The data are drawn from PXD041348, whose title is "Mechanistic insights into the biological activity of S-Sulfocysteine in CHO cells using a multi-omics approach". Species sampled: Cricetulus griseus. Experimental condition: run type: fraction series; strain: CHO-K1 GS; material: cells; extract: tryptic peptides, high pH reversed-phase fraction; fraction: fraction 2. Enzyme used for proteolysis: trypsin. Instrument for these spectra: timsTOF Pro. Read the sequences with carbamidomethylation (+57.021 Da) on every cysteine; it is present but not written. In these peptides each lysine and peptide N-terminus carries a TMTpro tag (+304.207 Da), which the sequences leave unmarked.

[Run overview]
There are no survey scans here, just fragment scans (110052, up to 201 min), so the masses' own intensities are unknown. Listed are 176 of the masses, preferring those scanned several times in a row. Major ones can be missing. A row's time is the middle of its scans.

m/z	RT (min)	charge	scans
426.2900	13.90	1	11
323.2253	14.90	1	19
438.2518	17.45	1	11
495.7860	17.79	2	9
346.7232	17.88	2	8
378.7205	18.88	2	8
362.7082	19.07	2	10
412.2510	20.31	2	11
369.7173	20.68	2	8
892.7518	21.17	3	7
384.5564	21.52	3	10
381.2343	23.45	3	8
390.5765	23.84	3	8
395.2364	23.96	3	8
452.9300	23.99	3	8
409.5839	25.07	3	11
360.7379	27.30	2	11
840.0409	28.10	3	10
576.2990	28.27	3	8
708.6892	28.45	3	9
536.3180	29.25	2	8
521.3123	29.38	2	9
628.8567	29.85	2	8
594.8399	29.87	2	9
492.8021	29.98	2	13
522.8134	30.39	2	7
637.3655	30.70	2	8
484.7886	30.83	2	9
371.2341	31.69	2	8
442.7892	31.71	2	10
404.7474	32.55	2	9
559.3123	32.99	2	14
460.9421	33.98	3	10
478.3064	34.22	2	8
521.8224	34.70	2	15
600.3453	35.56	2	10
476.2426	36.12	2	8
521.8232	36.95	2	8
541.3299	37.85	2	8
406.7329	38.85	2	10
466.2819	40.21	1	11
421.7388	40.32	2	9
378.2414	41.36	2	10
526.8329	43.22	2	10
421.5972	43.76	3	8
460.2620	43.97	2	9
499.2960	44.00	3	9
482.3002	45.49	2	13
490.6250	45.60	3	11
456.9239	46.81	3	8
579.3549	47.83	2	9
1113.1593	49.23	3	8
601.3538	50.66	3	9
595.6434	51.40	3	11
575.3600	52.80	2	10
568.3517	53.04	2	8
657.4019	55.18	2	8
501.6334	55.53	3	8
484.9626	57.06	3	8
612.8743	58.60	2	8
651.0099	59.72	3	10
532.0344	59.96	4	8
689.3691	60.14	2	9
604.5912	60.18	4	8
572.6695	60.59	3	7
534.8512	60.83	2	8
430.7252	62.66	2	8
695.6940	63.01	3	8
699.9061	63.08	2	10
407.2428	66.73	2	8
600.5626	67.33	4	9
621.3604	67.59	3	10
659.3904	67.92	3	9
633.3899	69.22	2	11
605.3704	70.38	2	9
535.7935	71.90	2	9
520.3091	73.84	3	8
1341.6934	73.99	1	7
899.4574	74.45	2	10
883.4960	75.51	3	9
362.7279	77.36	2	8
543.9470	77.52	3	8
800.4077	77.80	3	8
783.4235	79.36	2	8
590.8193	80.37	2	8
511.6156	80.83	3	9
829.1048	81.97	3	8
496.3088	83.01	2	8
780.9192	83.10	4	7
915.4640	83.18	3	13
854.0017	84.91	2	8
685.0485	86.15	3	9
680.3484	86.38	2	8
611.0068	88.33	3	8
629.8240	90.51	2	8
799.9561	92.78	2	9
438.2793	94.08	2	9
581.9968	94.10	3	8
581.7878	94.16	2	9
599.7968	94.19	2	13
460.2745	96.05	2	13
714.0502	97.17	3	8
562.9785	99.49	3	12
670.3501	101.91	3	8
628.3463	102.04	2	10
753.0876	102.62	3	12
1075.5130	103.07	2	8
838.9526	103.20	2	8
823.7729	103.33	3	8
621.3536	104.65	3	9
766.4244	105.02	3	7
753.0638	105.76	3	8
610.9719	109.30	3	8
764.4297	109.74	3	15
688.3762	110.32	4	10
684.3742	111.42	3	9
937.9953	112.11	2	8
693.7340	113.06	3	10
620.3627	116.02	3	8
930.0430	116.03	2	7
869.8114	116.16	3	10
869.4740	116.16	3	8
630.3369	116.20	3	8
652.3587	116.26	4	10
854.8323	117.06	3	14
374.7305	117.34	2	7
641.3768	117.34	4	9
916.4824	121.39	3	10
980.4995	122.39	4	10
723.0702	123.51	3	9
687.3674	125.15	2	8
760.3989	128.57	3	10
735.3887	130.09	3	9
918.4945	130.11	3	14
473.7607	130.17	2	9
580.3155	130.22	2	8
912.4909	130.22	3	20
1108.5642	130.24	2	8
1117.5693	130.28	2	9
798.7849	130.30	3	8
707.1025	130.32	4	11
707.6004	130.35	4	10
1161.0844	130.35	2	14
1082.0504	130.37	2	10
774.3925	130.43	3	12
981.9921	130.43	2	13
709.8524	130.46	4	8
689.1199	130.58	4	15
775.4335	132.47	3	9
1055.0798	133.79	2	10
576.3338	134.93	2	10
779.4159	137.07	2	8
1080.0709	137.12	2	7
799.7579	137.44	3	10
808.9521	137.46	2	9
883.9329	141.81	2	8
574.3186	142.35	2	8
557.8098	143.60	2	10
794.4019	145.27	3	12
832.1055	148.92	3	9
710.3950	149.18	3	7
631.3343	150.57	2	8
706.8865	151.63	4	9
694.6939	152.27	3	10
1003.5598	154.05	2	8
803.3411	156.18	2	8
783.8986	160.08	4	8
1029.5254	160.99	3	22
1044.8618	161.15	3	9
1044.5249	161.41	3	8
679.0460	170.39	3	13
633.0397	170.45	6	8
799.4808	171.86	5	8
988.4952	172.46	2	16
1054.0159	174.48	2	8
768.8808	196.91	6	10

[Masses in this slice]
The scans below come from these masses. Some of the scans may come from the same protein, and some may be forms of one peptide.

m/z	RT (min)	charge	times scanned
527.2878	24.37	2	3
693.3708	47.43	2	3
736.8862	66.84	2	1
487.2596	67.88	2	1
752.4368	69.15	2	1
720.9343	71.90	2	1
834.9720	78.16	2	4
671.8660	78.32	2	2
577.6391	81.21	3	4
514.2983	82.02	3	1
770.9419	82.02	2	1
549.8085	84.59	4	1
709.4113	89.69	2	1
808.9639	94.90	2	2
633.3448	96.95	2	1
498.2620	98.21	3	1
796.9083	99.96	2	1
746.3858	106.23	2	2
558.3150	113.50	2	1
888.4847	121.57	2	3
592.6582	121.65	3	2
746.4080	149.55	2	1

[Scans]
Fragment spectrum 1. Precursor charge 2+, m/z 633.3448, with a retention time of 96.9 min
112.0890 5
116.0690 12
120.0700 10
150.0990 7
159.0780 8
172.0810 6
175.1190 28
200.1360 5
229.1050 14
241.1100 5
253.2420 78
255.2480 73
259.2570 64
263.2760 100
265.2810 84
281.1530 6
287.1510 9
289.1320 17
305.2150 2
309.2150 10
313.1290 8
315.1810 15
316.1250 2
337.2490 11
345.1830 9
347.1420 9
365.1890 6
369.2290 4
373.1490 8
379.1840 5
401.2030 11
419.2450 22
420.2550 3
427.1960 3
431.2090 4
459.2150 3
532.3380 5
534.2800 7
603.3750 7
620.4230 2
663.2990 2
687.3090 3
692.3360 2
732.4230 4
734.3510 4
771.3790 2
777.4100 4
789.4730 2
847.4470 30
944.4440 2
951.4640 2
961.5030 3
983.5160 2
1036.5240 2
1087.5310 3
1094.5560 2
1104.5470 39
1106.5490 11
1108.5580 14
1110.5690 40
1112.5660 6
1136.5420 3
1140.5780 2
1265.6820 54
Assignment: NLAEDIMR
Confidence: long shot, 35%
Source protein: a variant or close relative of Vimentin (VIM, P48670), if the peptide is right
Interpreted peaks:
175.1190,y(1)
419.2450,y(3)
734.3510,y(6)
532.3380,b(2)
603.3750,b(3)
732.4230,b(4)
847.4470,b(5)
289.1320,y(2)-NH3
1265.6820,precursor
305.2150,intact tag

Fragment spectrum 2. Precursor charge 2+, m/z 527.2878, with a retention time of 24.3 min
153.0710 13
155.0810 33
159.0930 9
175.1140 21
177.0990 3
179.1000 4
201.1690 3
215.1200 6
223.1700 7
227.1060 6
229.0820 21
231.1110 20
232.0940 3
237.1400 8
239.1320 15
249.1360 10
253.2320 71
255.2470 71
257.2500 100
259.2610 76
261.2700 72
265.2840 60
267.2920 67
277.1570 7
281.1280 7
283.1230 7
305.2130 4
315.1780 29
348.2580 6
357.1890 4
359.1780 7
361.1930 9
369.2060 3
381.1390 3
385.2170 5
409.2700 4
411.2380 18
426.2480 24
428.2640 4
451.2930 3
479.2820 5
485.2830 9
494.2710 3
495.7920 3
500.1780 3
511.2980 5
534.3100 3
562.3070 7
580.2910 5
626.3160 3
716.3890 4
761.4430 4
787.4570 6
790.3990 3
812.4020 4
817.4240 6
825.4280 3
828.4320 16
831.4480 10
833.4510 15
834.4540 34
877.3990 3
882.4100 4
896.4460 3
Assignment: SSM[Oxidation]PGVR
Confidence: very likely, 90%
Source protein: Vimentin (VIM, P48670)
Interpreted peaks:
428.2640,y(4)
479.2820,b(2)
626.3160,b(3)
411.2380,y(4)-NH3
511.2980,y(5)-CH4SO
716.3890,b(5)-CH4SO
305.2130,intact tag

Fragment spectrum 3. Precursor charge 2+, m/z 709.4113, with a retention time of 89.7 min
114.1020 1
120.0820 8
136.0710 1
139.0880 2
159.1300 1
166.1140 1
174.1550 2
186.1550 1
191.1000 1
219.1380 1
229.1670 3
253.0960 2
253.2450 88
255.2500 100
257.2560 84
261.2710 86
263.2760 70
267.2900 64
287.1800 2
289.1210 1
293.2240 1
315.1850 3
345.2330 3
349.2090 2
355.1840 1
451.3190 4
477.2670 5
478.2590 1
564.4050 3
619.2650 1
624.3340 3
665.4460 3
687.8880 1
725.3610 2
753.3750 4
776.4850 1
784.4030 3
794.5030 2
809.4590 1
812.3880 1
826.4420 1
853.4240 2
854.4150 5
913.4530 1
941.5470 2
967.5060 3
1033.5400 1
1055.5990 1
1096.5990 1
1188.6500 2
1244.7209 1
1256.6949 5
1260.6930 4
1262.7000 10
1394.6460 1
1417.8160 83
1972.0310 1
Assignment: GDFETIK
Confidence: very likely, 90%
Source protein: Lymphokine-activated killer T-cell-originated protein kinase (Pbk, G3HNI7)
Interpreted peaks:
451.3190,y(1)
564.4050,y(2)
665.4460,y(3)
794.5030,y(4)
941.5470,y(5)
477.2670,b(2)
624.3340,b(3)
753.3750,b(4)
854.4150,b(5)
967.5060,b(6)
776.4850,y(4)-H2O
1417.8160,precursor
120.0820,Imm-F

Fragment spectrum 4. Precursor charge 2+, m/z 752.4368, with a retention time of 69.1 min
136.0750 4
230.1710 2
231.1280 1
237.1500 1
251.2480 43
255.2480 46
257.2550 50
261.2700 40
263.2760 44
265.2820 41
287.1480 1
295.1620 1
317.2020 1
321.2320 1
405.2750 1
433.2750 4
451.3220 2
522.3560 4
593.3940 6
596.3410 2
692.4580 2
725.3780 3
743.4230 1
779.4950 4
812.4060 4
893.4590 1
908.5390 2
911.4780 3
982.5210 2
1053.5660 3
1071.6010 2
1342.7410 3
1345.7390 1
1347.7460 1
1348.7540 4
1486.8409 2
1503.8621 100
Assignment: QYESVAAK
Confidence: very likely, 90%
Source protein: Vimentin (VIM, P48670)
Interpreted peaks:
451.3220,y(1)
522.3560,y(2)
593.3940,y(3)
692.4580,y(4)
779.4950,y(5)
908.5390,y(6)
1071.6010,y(7)
433.2750,b(1)
596.3410,b(2)
725.3780,b(3)
812.4060,b(4)
911.4780,b(5)
982.5210,b(6)
1053.5660,b(7)
893.4590,b(5)-H2O
405.2750,a(1)
743.4230,precursor-H2O²⁺
1503.8621,precursor
136.0750,Imm-Y

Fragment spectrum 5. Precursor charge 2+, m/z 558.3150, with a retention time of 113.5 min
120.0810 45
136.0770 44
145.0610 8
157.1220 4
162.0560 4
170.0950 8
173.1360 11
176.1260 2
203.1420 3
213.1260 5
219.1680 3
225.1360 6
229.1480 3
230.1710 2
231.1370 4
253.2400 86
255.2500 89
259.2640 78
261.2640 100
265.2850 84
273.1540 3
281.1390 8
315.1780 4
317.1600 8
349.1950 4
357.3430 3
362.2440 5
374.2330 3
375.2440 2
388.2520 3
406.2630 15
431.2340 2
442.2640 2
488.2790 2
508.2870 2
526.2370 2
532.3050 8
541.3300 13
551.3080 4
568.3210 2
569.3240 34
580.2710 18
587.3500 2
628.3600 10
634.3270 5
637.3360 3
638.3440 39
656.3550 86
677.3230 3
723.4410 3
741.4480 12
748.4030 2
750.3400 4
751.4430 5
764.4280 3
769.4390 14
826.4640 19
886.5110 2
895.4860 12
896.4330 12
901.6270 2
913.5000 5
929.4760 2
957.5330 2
Assignment: TYSLGSAL
Confidence: near certain, 99%
Source protein: a variant or close relative of Vimentin (VIM, P48670)
Interpreted peaks:
203.1420,y(2)
406.2630,b(1)
569.3240,b(2)
656.3550,b(3)
769.4390,b(4)
826.4640,b(5)
913.5000,b(6)
442.2640,y(5)-H2O
551.3080,b(2)-H2O
638.3440,b(3)-H2O
751.4430,b(4)-H2O
895.4860,b(6)-H2O
541.3300,a(2)
628.3600,a(3)
741.4480,a(4)
136.0770,Imm-Y

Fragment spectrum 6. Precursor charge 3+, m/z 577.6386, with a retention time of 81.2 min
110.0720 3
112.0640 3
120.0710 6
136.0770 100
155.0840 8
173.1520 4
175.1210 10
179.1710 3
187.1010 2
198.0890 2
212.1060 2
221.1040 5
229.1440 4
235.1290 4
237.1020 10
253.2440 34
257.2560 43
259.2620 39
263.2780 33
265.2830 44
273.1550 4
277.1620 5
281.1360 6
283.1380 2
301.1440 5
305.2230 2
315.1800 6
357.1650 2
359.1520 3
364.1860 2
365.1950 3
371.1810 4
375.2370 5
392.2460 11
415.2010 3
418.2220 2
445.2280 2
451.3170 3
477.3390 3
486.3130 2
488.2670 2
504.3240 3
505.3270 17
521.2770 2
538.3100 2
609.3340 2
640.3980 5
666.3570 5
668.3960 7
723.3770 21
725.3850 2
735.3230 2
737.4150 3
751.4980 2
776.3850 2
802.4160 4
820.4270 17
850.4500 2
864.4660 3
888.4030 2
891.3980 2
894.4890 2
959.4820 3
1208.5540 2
Assignment: SLYSSS[Dehydrated]PGGAYVTR
Confidence: toss-up, 55%
Also possible: SLYS[Dehydrated]SSPGGAYVTR - long shot, 20%; SLYSS[Dehydrated]SPGGAYVTR - long shot, 15%
Source protein: Vimentin (VIM, P48670)
Interpreted peaks for the leading candidate:
175.1210,y(1)
375.2370,y(3)
609.3340,y(5)
666.3570,y(6)
723.3770,y(7)
820.4270,y(8)
445.2280,y(9)²⁺
392.2460,b(1)
505.3270,b(2)
668.3960,b(3)
521.2770,y(4)-NH3
802.4160,y(8)-H2O
1208.5540,y(12)-H2O
737.4150,b(4)-H2O
477.3390,a(2)
640.3980,a(3)
283.1380,PGGA internal
364.1860,LYS internal
136.0770,Imm-Y

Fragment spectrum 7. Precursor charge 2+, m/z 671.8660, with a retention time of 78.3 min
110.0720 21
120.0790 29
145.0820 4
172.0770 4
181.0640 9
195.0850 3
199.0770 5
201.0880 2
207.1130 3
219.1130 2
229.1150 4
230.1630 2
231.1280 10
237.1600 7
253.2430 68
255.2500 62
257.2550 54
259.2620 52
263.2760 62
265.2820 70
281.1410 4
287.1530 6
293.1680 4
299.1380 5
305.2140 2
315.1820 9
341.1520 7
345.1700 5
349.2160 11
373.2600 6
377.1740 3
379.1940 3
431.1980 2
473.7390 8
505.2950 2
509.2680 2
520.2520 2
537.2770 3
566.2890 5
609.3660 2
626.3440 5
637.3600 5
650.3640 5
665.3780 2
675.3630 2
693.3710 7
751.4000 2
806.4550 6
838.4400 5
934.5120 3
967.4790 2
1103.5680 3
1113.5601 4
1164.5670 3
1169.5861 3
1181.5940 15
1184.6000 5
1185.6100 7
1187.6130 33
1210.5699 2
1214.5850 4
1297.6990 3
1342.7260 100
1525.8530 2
Assignment: AESTLQSFR
Confidence: very likely, 90%
Source protein: Vimentin (VIM, P48670)
Interpreted peaks:
537.2770,y(4)
650.3640,y(5)
751.4000,y(6)
838.4400,y(7)
967.4790,y(8)
505.2950,b(2)
693.3710,b(4)
806.4550,b(5)
934.5120,b(6)
520.2520,y(4)-NH3
675.3630,b(4)-H2O
665.3780,a(4)
1342.7260,precursor
120.0790,Imm-F
305.2140,intact tag

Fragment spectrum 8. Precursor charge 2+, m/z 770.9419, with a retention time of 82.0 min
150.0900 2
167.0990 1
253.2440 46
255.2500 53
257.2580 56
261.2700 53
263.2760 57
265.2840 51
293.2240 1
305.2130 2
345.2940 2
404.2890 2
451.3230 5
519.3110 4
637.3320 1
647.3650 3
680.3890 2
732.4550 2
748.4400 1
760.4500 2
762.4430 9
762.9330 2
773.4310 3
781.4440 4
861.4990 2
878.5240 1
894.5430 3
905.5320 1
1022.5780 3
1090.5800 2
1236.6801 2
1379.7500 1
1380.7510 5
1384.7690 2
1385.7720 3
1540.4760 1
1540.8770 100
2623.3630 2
Assignment: VDQLTNDK
Confidence: very likely, 85%
Source protein: Vimentin (VIM, P48670)
Interpreted peaks:
451.3230,y(1)
680.3890,y(3)
781.4440,y(4)
1022.5780,y(6)
404.2890,b(1)
519.3110,b(2)
647.3650,b(3)
760.4500,b(4)
861.4990,b(5)
1090.5800,b(7)
732.4550,a(4)
762.4430,precursor-NH3²⁺
1540.8770,precursor
305.2130,intact tag

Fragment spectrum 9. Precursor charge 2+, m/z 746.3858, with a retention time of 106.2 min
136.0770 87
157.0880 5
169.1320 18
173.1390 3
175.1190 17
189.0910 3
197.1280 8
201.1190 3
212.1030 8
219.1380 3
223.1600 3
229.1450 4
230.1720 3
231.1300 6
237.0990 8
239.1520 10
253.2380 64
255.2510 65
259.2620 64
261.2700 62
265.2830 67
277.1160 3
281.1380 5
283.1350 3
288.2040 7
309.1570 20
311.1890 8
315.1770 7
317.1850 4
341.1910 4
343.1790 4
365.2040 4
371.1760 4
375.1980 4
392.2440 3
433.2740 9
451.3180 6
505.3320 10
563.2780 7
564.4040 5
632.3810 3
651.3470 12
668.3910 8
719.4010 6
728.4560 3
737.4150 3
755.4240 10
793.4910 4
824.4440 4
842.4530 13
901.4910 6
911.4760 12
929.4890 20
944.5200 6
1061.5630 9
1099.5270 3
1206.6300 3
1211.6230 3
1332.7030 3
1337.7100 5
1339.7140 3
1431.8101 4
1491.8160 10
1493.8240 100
Assignment: SLYSSSPGGAYV
Confidence: very likely, 90%
Source protein: Vimentin (VIM, P48670)
Interpreted peaks:
563.2780,y(6)
392.2440,b(1)
505.3320,b(2)
668.3910,b(3)
755.4240,b(4)
842.4530,b(5)
929.4890,b(6)
1211.6230,b(10)
737.4150,b(4)-H2O
824.4440,b(5)-H2O
911.4760,b(6)-H2O
901.4910,a(6)
212.1030,PGG internal
136.0770,Imm-Y

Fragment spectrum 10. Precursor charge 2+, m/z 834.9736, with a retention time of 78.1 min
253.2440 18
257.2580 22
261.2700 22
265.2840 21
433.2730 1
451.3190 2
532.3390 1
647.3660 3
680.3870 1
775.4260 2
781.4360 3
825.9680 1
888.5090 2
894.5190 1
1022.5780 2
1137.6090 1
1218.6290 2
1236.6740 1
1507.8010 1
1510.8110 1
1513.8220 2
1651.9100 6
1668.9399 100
Compared with scan 8, this peptide measures about 128.06 Da heavier. Recurring here: scan 8's y(1), y(3), y(4) and y(6). Moved by the same mass: scan 8's b(1) to 532.3390 (b(2) here), b(2) to 647.3660 (b(3) here), b(3) to 775.4260 (b(4) here), b(4) to 888.5090 (b(5) here), b(7) to 1218.6290 (b(8) here).
Assignment: QVDQLTNDK
Confidence: very likely, 90%
Source protein: Vimentin (VIM, P48670)
Interpreted peaks:
451.3190,y(1)
680.3870,y(3)
781.4360,y(4)
894.5190,y(5)
1022.5780,y(6)
1137.6090,y(7)
1236.6740,y(8)
433.2730,b(1)
532.3390,b(2)
647.3660,b(3)
775.4260,b(4)
888.5090,b(5)
1218.6290,b(8)
825.9680,precursor-H2O²⁺
1668.9399,precursor

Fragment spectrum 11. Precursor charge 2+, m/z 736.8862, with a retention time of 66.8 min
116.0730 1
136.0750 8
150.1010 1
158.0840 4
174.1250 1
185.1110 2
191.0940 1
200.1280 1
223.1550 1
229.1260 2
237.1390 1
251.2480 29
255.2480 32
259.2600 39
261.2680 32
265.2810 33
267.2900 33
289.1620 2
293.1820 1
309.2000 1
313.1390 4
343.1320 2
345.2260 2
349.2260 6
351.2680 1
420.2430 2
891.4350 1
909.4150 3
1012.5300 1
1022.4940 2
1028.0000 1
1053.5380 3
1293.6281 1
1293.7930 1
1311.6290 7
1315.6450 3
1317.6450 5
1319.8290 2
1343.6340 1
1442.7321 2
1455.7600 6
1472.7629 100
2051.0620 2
Assignment: DNGGSSSILYR
Confidence: very likely, 90%
Source protein: Beta-2-syntrophin (A0A8C2MIW2)
Interpreted peaks:
1053.5380,y(10)
420.2430,b(1)
909.4150,b(7)
1022.4940,b(8)
1472.7629,precursor
136.0750,Imm-Y

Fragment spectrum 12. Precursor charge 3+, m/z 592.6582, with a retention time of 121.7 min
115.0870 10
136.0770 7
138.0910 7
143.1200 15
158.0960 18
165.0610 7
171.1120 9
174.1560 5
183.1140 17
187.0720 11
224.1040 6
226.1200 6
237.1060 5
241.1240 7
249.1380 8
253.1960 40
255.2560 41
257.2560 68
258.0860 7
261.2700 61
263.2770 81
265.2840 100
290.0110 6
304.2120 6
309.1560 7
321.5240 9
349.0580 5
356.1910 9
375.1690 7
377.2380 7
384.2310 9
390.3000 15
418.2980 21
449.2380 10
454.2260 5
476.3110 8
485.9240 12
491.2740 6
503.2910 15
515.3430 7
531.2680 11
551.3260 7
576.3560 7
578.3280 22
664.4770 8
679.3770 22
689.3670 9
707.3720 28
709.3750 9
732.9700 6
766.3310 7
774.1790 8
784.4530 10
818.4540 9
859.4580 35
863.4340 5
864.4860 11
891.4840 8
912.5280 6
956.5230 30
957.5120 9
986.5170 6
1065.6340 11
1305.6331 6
Assignment: ICELPGLADQVTR
Confidence: near certain, 99%
Source protein: Mitochondrial antiviral-signaling protein (Mavs, A0A9J7G5L5)
Interpreted peaks:
503.2910,y(4)
689.3670,y(6)
859.4580,y(8)
956.5230,y(9)
418.2980,b(1)
578.3280,b(2)
707.3720,b(3)
390.3000,a(1)
679.3770,a(3)

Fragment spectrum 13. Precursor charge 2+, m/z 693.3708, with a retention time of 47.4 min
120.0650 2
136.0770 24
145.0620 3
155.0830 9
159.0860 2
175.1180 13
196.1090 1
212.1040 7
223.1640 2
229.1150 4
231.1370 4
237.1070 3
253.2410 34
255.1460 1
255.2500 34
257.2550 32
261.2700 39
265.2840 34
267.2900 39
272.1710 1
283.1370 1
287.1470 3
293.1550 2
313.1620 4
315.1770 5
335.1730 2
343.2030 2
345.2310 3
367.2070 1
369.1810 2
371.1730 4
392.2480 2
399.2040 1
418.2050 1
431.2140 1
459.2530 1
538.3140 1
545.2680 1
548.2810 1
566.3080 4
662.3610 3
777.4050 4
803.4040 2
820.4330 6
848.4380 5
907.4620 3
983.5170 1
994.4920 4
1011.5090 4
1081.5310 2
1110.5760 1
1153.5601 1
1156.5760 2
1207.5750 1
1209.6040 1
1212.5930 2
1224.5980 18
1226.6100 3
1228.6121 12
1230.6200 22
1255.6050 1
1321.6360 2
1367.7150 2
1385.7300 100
Assignment: SSSPGGAYVTR
Confidence: very likely, 90%
Source protein: Vimentin (VIM, P48670)
Interpreted peaks:
175.1180,y(1)
820.4330,y(8)
907.4620,y(9)
994.4920,y(10)
392.2480,b(1)
566.3080,b(3)
777.4050,b(6)
848.4380,b(7)
1011.5090,b(8)
1110.5760,b(9)
803.4040,y(8)-NH3
538.3140,a(3)
983.5170,a(8)
1385.7300,precursor
136.0770,Imm-Y

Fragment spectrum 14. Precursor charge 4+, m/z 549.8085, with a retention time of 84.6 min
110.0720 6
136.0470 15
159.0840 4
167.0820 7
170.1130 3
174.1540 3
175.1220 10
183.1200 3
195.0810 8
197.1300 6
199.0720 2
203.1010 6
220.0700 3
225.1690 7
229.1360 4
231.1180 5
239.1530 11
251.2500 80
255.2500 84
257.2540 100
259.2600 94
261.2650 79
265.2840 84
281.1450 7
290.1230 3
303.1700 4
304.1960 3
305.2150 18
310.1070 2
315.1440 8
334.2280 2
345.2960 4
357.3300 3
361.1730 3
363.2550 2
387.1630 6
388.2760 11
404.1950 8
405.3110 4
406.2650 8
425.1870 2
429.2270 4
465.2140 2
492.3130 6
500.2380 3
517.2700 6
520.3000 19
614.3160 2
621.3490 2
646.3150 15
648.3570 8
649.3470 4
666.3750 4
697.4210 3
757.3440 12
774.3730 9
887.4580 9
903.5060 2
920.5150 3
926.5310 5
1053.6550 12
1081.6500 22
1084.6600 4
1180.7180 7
Assignment: TNEKVELQELNDR
Confidence: near certain, 99%
Source protein: Vimentin (VIM, P48670)
Interpreted peaks:
517.2700,y(4)
646.3150,y(5)
774.3730,y(6)
887.4580,y(7)
406.2650,b(1)
520.3000,b(2)
649.3470,b(3)
1081.6500,b(4)
1180.7180,b(5)
387.1630,y(3)-NH3
757.3440,y(6)-NH3
492.3130,a(2)
621.3490,a(3)
1053.6550,a(4)
305.2150,intact tag

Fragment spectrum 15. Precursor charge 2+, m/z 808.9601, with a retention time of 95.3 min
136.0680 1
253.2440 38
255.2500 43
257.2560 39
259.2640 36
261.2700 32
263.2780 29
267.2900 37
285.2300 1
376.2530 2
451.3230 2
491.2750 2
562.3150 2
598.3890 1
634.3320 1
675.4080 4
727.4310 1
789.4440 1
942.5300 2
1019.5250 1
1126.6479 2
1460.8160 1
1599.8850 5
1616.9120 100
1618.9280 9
Assignment: ADAINTEFK
Confidence: very likely, 90%
Source protein: Vimentin (VIM, P48670)
Interpreted peaks:
451.3230,y(1)
598.3890,y(2)
727.4310,y(3)
942.5300,y(5)
1126.6479,y(7)
376.2530,b(1)
491.2750,b(2)
562.3150,b(3)
675.4080,b(4)
789.4440,b(5)
1019.5250,b(7)
1616.9120,precursor

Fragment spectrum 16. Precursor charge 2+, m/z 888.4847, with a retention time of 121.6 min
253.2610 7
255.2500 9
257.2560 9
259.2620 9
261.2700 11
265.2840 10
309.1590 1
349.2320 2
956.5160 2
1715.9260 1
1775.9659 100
Assignment: ICELPGLADQVTR
Confidence: toss-up, 60%
Source protein: Mitochondrial antiviral-signaling protein (Mavs, A0A9J7G5L5), if the peptide is right
Interpreted peaks:
956.5160,y(9)
1775.9659,precursor

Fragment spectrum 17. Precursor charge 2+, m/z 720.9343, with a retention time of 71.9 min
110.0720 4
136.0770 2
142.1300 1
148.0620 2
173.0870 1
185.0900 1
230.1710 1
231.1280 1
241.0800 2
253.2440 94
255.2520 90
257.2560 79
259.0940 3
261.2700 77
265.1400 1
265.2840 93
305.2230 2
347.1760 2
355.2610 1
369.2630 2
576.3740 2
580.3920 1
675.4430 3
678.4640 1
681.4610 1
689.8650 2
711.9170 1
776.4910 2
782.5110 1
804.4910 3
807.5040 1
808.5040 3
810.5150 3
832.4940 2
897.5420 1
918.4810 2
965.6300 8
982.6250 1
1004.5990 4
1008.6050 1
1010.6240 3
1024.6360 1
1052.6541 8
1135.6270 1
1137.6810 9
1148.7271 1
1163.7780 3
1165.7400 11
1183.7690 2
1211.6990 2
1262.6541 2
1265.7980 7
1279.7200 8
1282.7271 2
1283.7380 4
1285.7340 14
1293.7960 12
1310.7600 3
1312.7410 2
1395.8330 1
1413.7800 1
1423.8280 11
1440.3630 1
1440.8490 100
Assignment: KVESLQE
Confidence: toss-up, 45%
Source protein: Vimentin (VIM, P48670), if the peptide is right
Interpreted peaks:
148.0620,y(1)
965.6300,b(3)
1052.6541,b(4)
1165.7400,b(5)
1293.7960,b(6)
259.0940,y(2)-NH3
1148.7271,b(5)-NH3
1265.7980,a(6)
711.9170,precursor-H2O²⁺
1440.8490,precursor

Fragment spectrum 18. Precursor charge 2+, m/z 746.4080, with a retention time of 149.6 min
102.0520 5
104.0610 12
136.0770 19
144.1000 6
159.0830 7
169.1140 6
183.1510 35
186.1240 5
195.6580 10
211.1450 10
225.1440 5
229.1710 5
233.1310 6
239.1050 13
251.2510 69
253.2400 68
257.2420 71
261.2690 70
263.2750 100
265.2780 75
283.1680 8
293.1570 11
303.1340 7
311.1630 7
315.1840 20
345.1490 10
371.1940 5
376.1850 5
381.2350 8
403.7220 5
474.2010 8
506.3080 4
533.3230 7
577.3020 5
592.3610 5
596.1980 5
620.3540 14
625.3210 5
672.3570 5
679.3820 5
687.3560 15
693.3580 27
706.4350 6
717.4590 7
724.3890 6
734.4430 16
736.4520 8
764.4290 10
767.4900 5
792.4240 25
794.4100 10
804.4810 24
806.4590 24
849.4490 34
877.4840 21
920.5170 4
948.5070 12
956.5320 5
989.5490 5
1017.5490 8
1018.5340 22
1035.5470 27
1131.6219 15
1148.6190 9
Assignment: ICDVGVSLPLD
Confidence: likely, 65%
Source protein: Lymphokine-activated killer T-cell-originated protein kinase (Pbk, G3HNI7), if the peptide is right
Interpreted peaks:
693.3580,b(3)
792.4240,b(4)
849.4490,b(5)
948.5070,b(6)
1035.5470,b(7)
1148.6190,b(8)
1017.5490,b(7)-H2O
764.4290,a(4)
920.5170,a(6)

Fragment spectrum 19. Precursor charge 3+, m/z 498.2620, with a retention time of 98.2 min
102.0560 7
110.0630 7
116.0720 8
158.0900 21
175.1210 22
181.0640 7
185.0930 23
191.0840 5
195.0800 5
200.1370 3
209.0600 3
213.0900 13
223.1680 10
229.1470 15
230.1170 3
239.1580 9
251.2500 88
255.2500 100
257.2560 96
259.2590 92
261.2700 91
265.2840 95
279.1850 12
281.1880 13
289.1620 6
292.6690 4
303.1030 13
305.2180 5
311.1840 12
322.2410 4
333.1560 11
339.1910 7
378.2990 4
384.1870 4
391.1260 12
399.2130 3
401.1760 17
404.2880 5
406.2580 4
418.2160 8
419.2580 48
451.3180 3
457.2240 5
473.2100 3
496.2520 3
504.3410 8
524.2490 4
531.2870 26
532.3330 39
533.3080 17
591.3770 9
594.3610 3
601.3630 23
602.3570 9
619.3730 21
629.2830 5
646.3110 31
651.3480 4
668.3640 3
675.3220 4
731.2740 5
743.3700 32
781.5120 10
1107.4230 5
Assignment: NLSMPDLENR
Confidence: near certain, 99%
Source protein: Beta-2-syntrophin (A0A8C2MIW2)
Interpreted peaks:
175.1210,y(1)
289.1620,y(2)
531.2870,y(4)
646.3110,y(5)
743.3700,y(6)
419.2580,b(1)
532.3330,b(2)
619.3730,b(3)
158.0900,y(1)-NH3
401.1760,y(3)-NH3
629.2830,y(5)-NH3
601.3630,b(3)-H2O
602.3570,b(3)-NH3
504.3410,a(2)
591.3770,a(3)
102.0560,Imm-E

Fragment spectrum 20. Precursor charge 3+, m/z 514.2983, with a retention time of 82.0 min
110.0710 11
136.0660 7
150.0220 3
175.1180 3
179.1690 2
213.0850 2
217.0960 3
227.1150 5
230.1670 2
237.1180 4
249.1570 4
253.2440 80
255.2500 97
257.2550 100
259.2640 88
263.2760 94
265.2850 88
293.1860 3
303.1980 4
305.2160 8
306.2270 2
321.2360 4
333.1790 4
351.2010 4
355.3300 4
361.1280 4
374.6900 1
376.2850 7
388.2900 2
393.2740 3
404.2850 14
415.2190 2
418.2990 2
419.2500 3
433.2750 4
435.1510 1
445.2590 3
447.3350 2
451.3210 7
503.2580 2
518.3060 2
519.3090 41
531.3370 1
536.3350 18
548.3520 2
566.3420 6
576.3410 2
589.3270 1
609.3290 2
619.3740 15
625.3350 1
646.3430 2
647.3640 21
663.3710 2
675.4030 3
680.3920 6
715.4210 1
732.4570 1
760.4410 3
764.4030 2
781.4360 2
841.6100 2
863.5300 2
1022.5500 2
The same neutral mass as scan 8, in a different charge state and at about the same time. Shared peaks include that scan's b(1), b(2), b(3), b(4), y(1), y(3) and y(4).
Assignment: VDQLTNDK
Confidence: near certain, 99%
Source protein: Vimentin (VIM, P48670)
Interpreted peaks:
451.3210,y(1)
566.3420,y(2)
680.3920,y(3)
781.4360,y(4)
404.2850,b(1)
519.3090,b(2)
647.3640,b(3)
760.4410,b(4)
663.3710,y(3)-NH3
764.4030,y(4)-NH3
376.2850,a(1)
619.3740,a(3)
732.4570,a(4)
305.2160,intact tag

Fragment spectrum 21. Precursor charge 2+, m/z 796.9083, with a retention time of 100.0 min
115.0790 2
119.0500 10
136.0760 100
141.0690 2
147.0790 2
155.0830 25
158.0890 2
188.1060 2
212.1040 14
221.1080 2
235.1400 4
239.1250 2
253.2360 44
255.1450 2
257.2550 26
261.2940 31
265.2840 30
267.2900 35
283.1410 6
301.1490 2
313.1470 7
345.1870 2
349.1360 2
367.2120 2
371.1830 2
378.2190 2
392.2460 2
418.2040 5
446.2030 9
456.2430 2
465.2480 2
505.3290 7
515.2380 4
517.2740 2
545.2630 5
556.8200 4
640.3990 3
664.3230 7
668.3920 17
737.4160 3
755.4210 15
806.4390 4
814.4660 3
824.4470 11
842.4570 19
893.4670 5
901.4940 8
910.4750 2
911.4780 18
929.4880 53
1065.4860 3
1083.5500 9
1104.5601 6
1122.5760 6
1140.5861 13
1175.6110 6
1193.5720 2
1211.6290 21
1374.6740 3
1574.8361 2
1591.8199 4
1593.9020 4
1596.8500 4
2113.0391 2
Compared with scan 9, the neutral mass is about 101.05 Da heavier. Shared peaks include scan 9's b(1), b(2), b(3), b(4), b(5), b(6) and b(10). Shifted by that mass: that scan's y(6) to 664.3230 (y(7) here).
Assignment: SLYSSSPGGAYVT
Confidence: near certain, 99%
Source protein: Vimentin (VIM, P48670)
Interpreted peaks:
664.3230,y(7)
392.2460,b(1)
505.3290,b(2)
668.3920,b(3)
755.4210,b(4)
842.4570,b(5)
929.4880,b(6)
1083.5500,b(8)
1140.5861,b(9)
1211.6290,b(10)
1374.6740,b(11)
737.4160,b(4)-H2O
824.4470,b(5)-H2O
911.4780,b(6)-H2O
1122.5760,b(9)-H2O
640.3990,a(3)
814.4660,a(5)
901.4940,a(6)
155.0830,PG internal
212.1040,PGG internal
283.1410,PGGA internal
446.2030,PGGAY internal
136.0760,Imm-Y

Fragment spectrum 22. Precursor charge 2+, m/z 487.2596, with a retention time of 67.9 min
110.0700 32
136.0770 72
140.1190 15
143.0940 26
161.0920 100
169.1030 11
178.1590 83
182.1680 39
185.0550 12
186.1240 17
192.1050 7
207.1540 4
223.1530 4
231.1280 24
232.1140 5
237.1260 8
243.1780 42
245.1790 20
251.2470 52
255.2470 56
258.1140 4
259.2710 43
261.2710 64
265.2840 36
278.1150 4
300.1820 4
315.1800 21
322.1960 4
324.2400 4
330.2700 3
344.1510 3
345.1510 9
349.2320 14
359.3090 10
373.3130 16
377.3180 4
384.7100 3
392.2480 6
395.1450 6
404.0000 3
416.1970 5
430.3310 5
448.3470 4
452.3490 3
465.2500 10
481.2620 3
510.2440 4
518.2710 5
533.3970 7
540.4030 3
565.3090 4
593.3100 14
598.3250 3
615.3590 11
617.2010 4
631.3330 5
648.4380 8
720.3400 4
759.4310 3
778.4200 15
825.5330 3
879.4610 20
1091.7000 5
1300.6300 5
Assignment: unassigned

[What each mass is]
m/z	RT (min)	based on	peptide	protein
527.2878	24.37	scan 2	SSM[Oxidation]PGVR	VIM
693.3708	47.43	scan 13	SSSPGGAYVTR	VIM
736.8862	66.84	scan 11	DNGGSSSILYR	Beta-2-syntrophin (A0A8C2MIW2)
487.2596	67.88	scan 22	no label	-
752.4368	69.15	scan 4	QYESVAAK	VIM
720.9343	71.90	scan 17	KVESLQE (only a guess)	VIM, if the peptide is right
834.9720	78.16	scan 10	QVDQLTNDK	VIM
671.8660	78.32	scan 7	AESTLQSFR	VIM
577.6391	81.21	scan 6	SLYSSS[Dehydrated]PGGAYVTR (site uncertain)	VIM
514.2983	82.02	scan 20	VDQLTNDK	VIM
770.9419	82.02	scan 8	VDQLTNDK	VIM
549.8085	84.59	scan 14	TNEKVELQELNDR	VIM
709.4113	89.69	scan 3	GDFETIK	Pbk
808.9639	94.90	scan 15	ADAINTEFK	VIM
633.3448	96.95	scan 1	NLAEDIMR (only a guess)	a variant or close relative of VIM, if the peptide is right
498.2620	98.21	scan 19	NLSMPDLENR	Beta-2-syntrophin (A0A8C2MIW2)
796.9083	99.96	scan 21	SLYSSSPGGAYVT	VIM
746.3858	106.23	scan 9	SLYSSSPGGAYV	VIM
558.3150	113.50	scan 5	TYSLGSAL	a variant or close relative of VIM
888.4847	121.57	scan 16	ICELPGLADQVTR (uncertain)	Mavs, if the peptide is right
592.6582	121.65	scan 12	ICELPGLADQVTR	Mavs
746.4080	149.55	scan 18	ICDVGVSLPLD (uncertain)	Pbk, if the peptide is right

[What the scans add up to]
- Scans 2, 4, 5, 6, 7, 8, 9, 10, 13, 14, 15, 20 and 21: 12 peptides of Vimentin (VIM, P48670) or of its close relatives. Scans 1 and 17 may belong here too.
- Scans 11 and 19: 2 peptides of Beta-2-syntrophin (A0A8C2MIW2). These scans cover residues 248-257 and 464-474 of its 532 residues.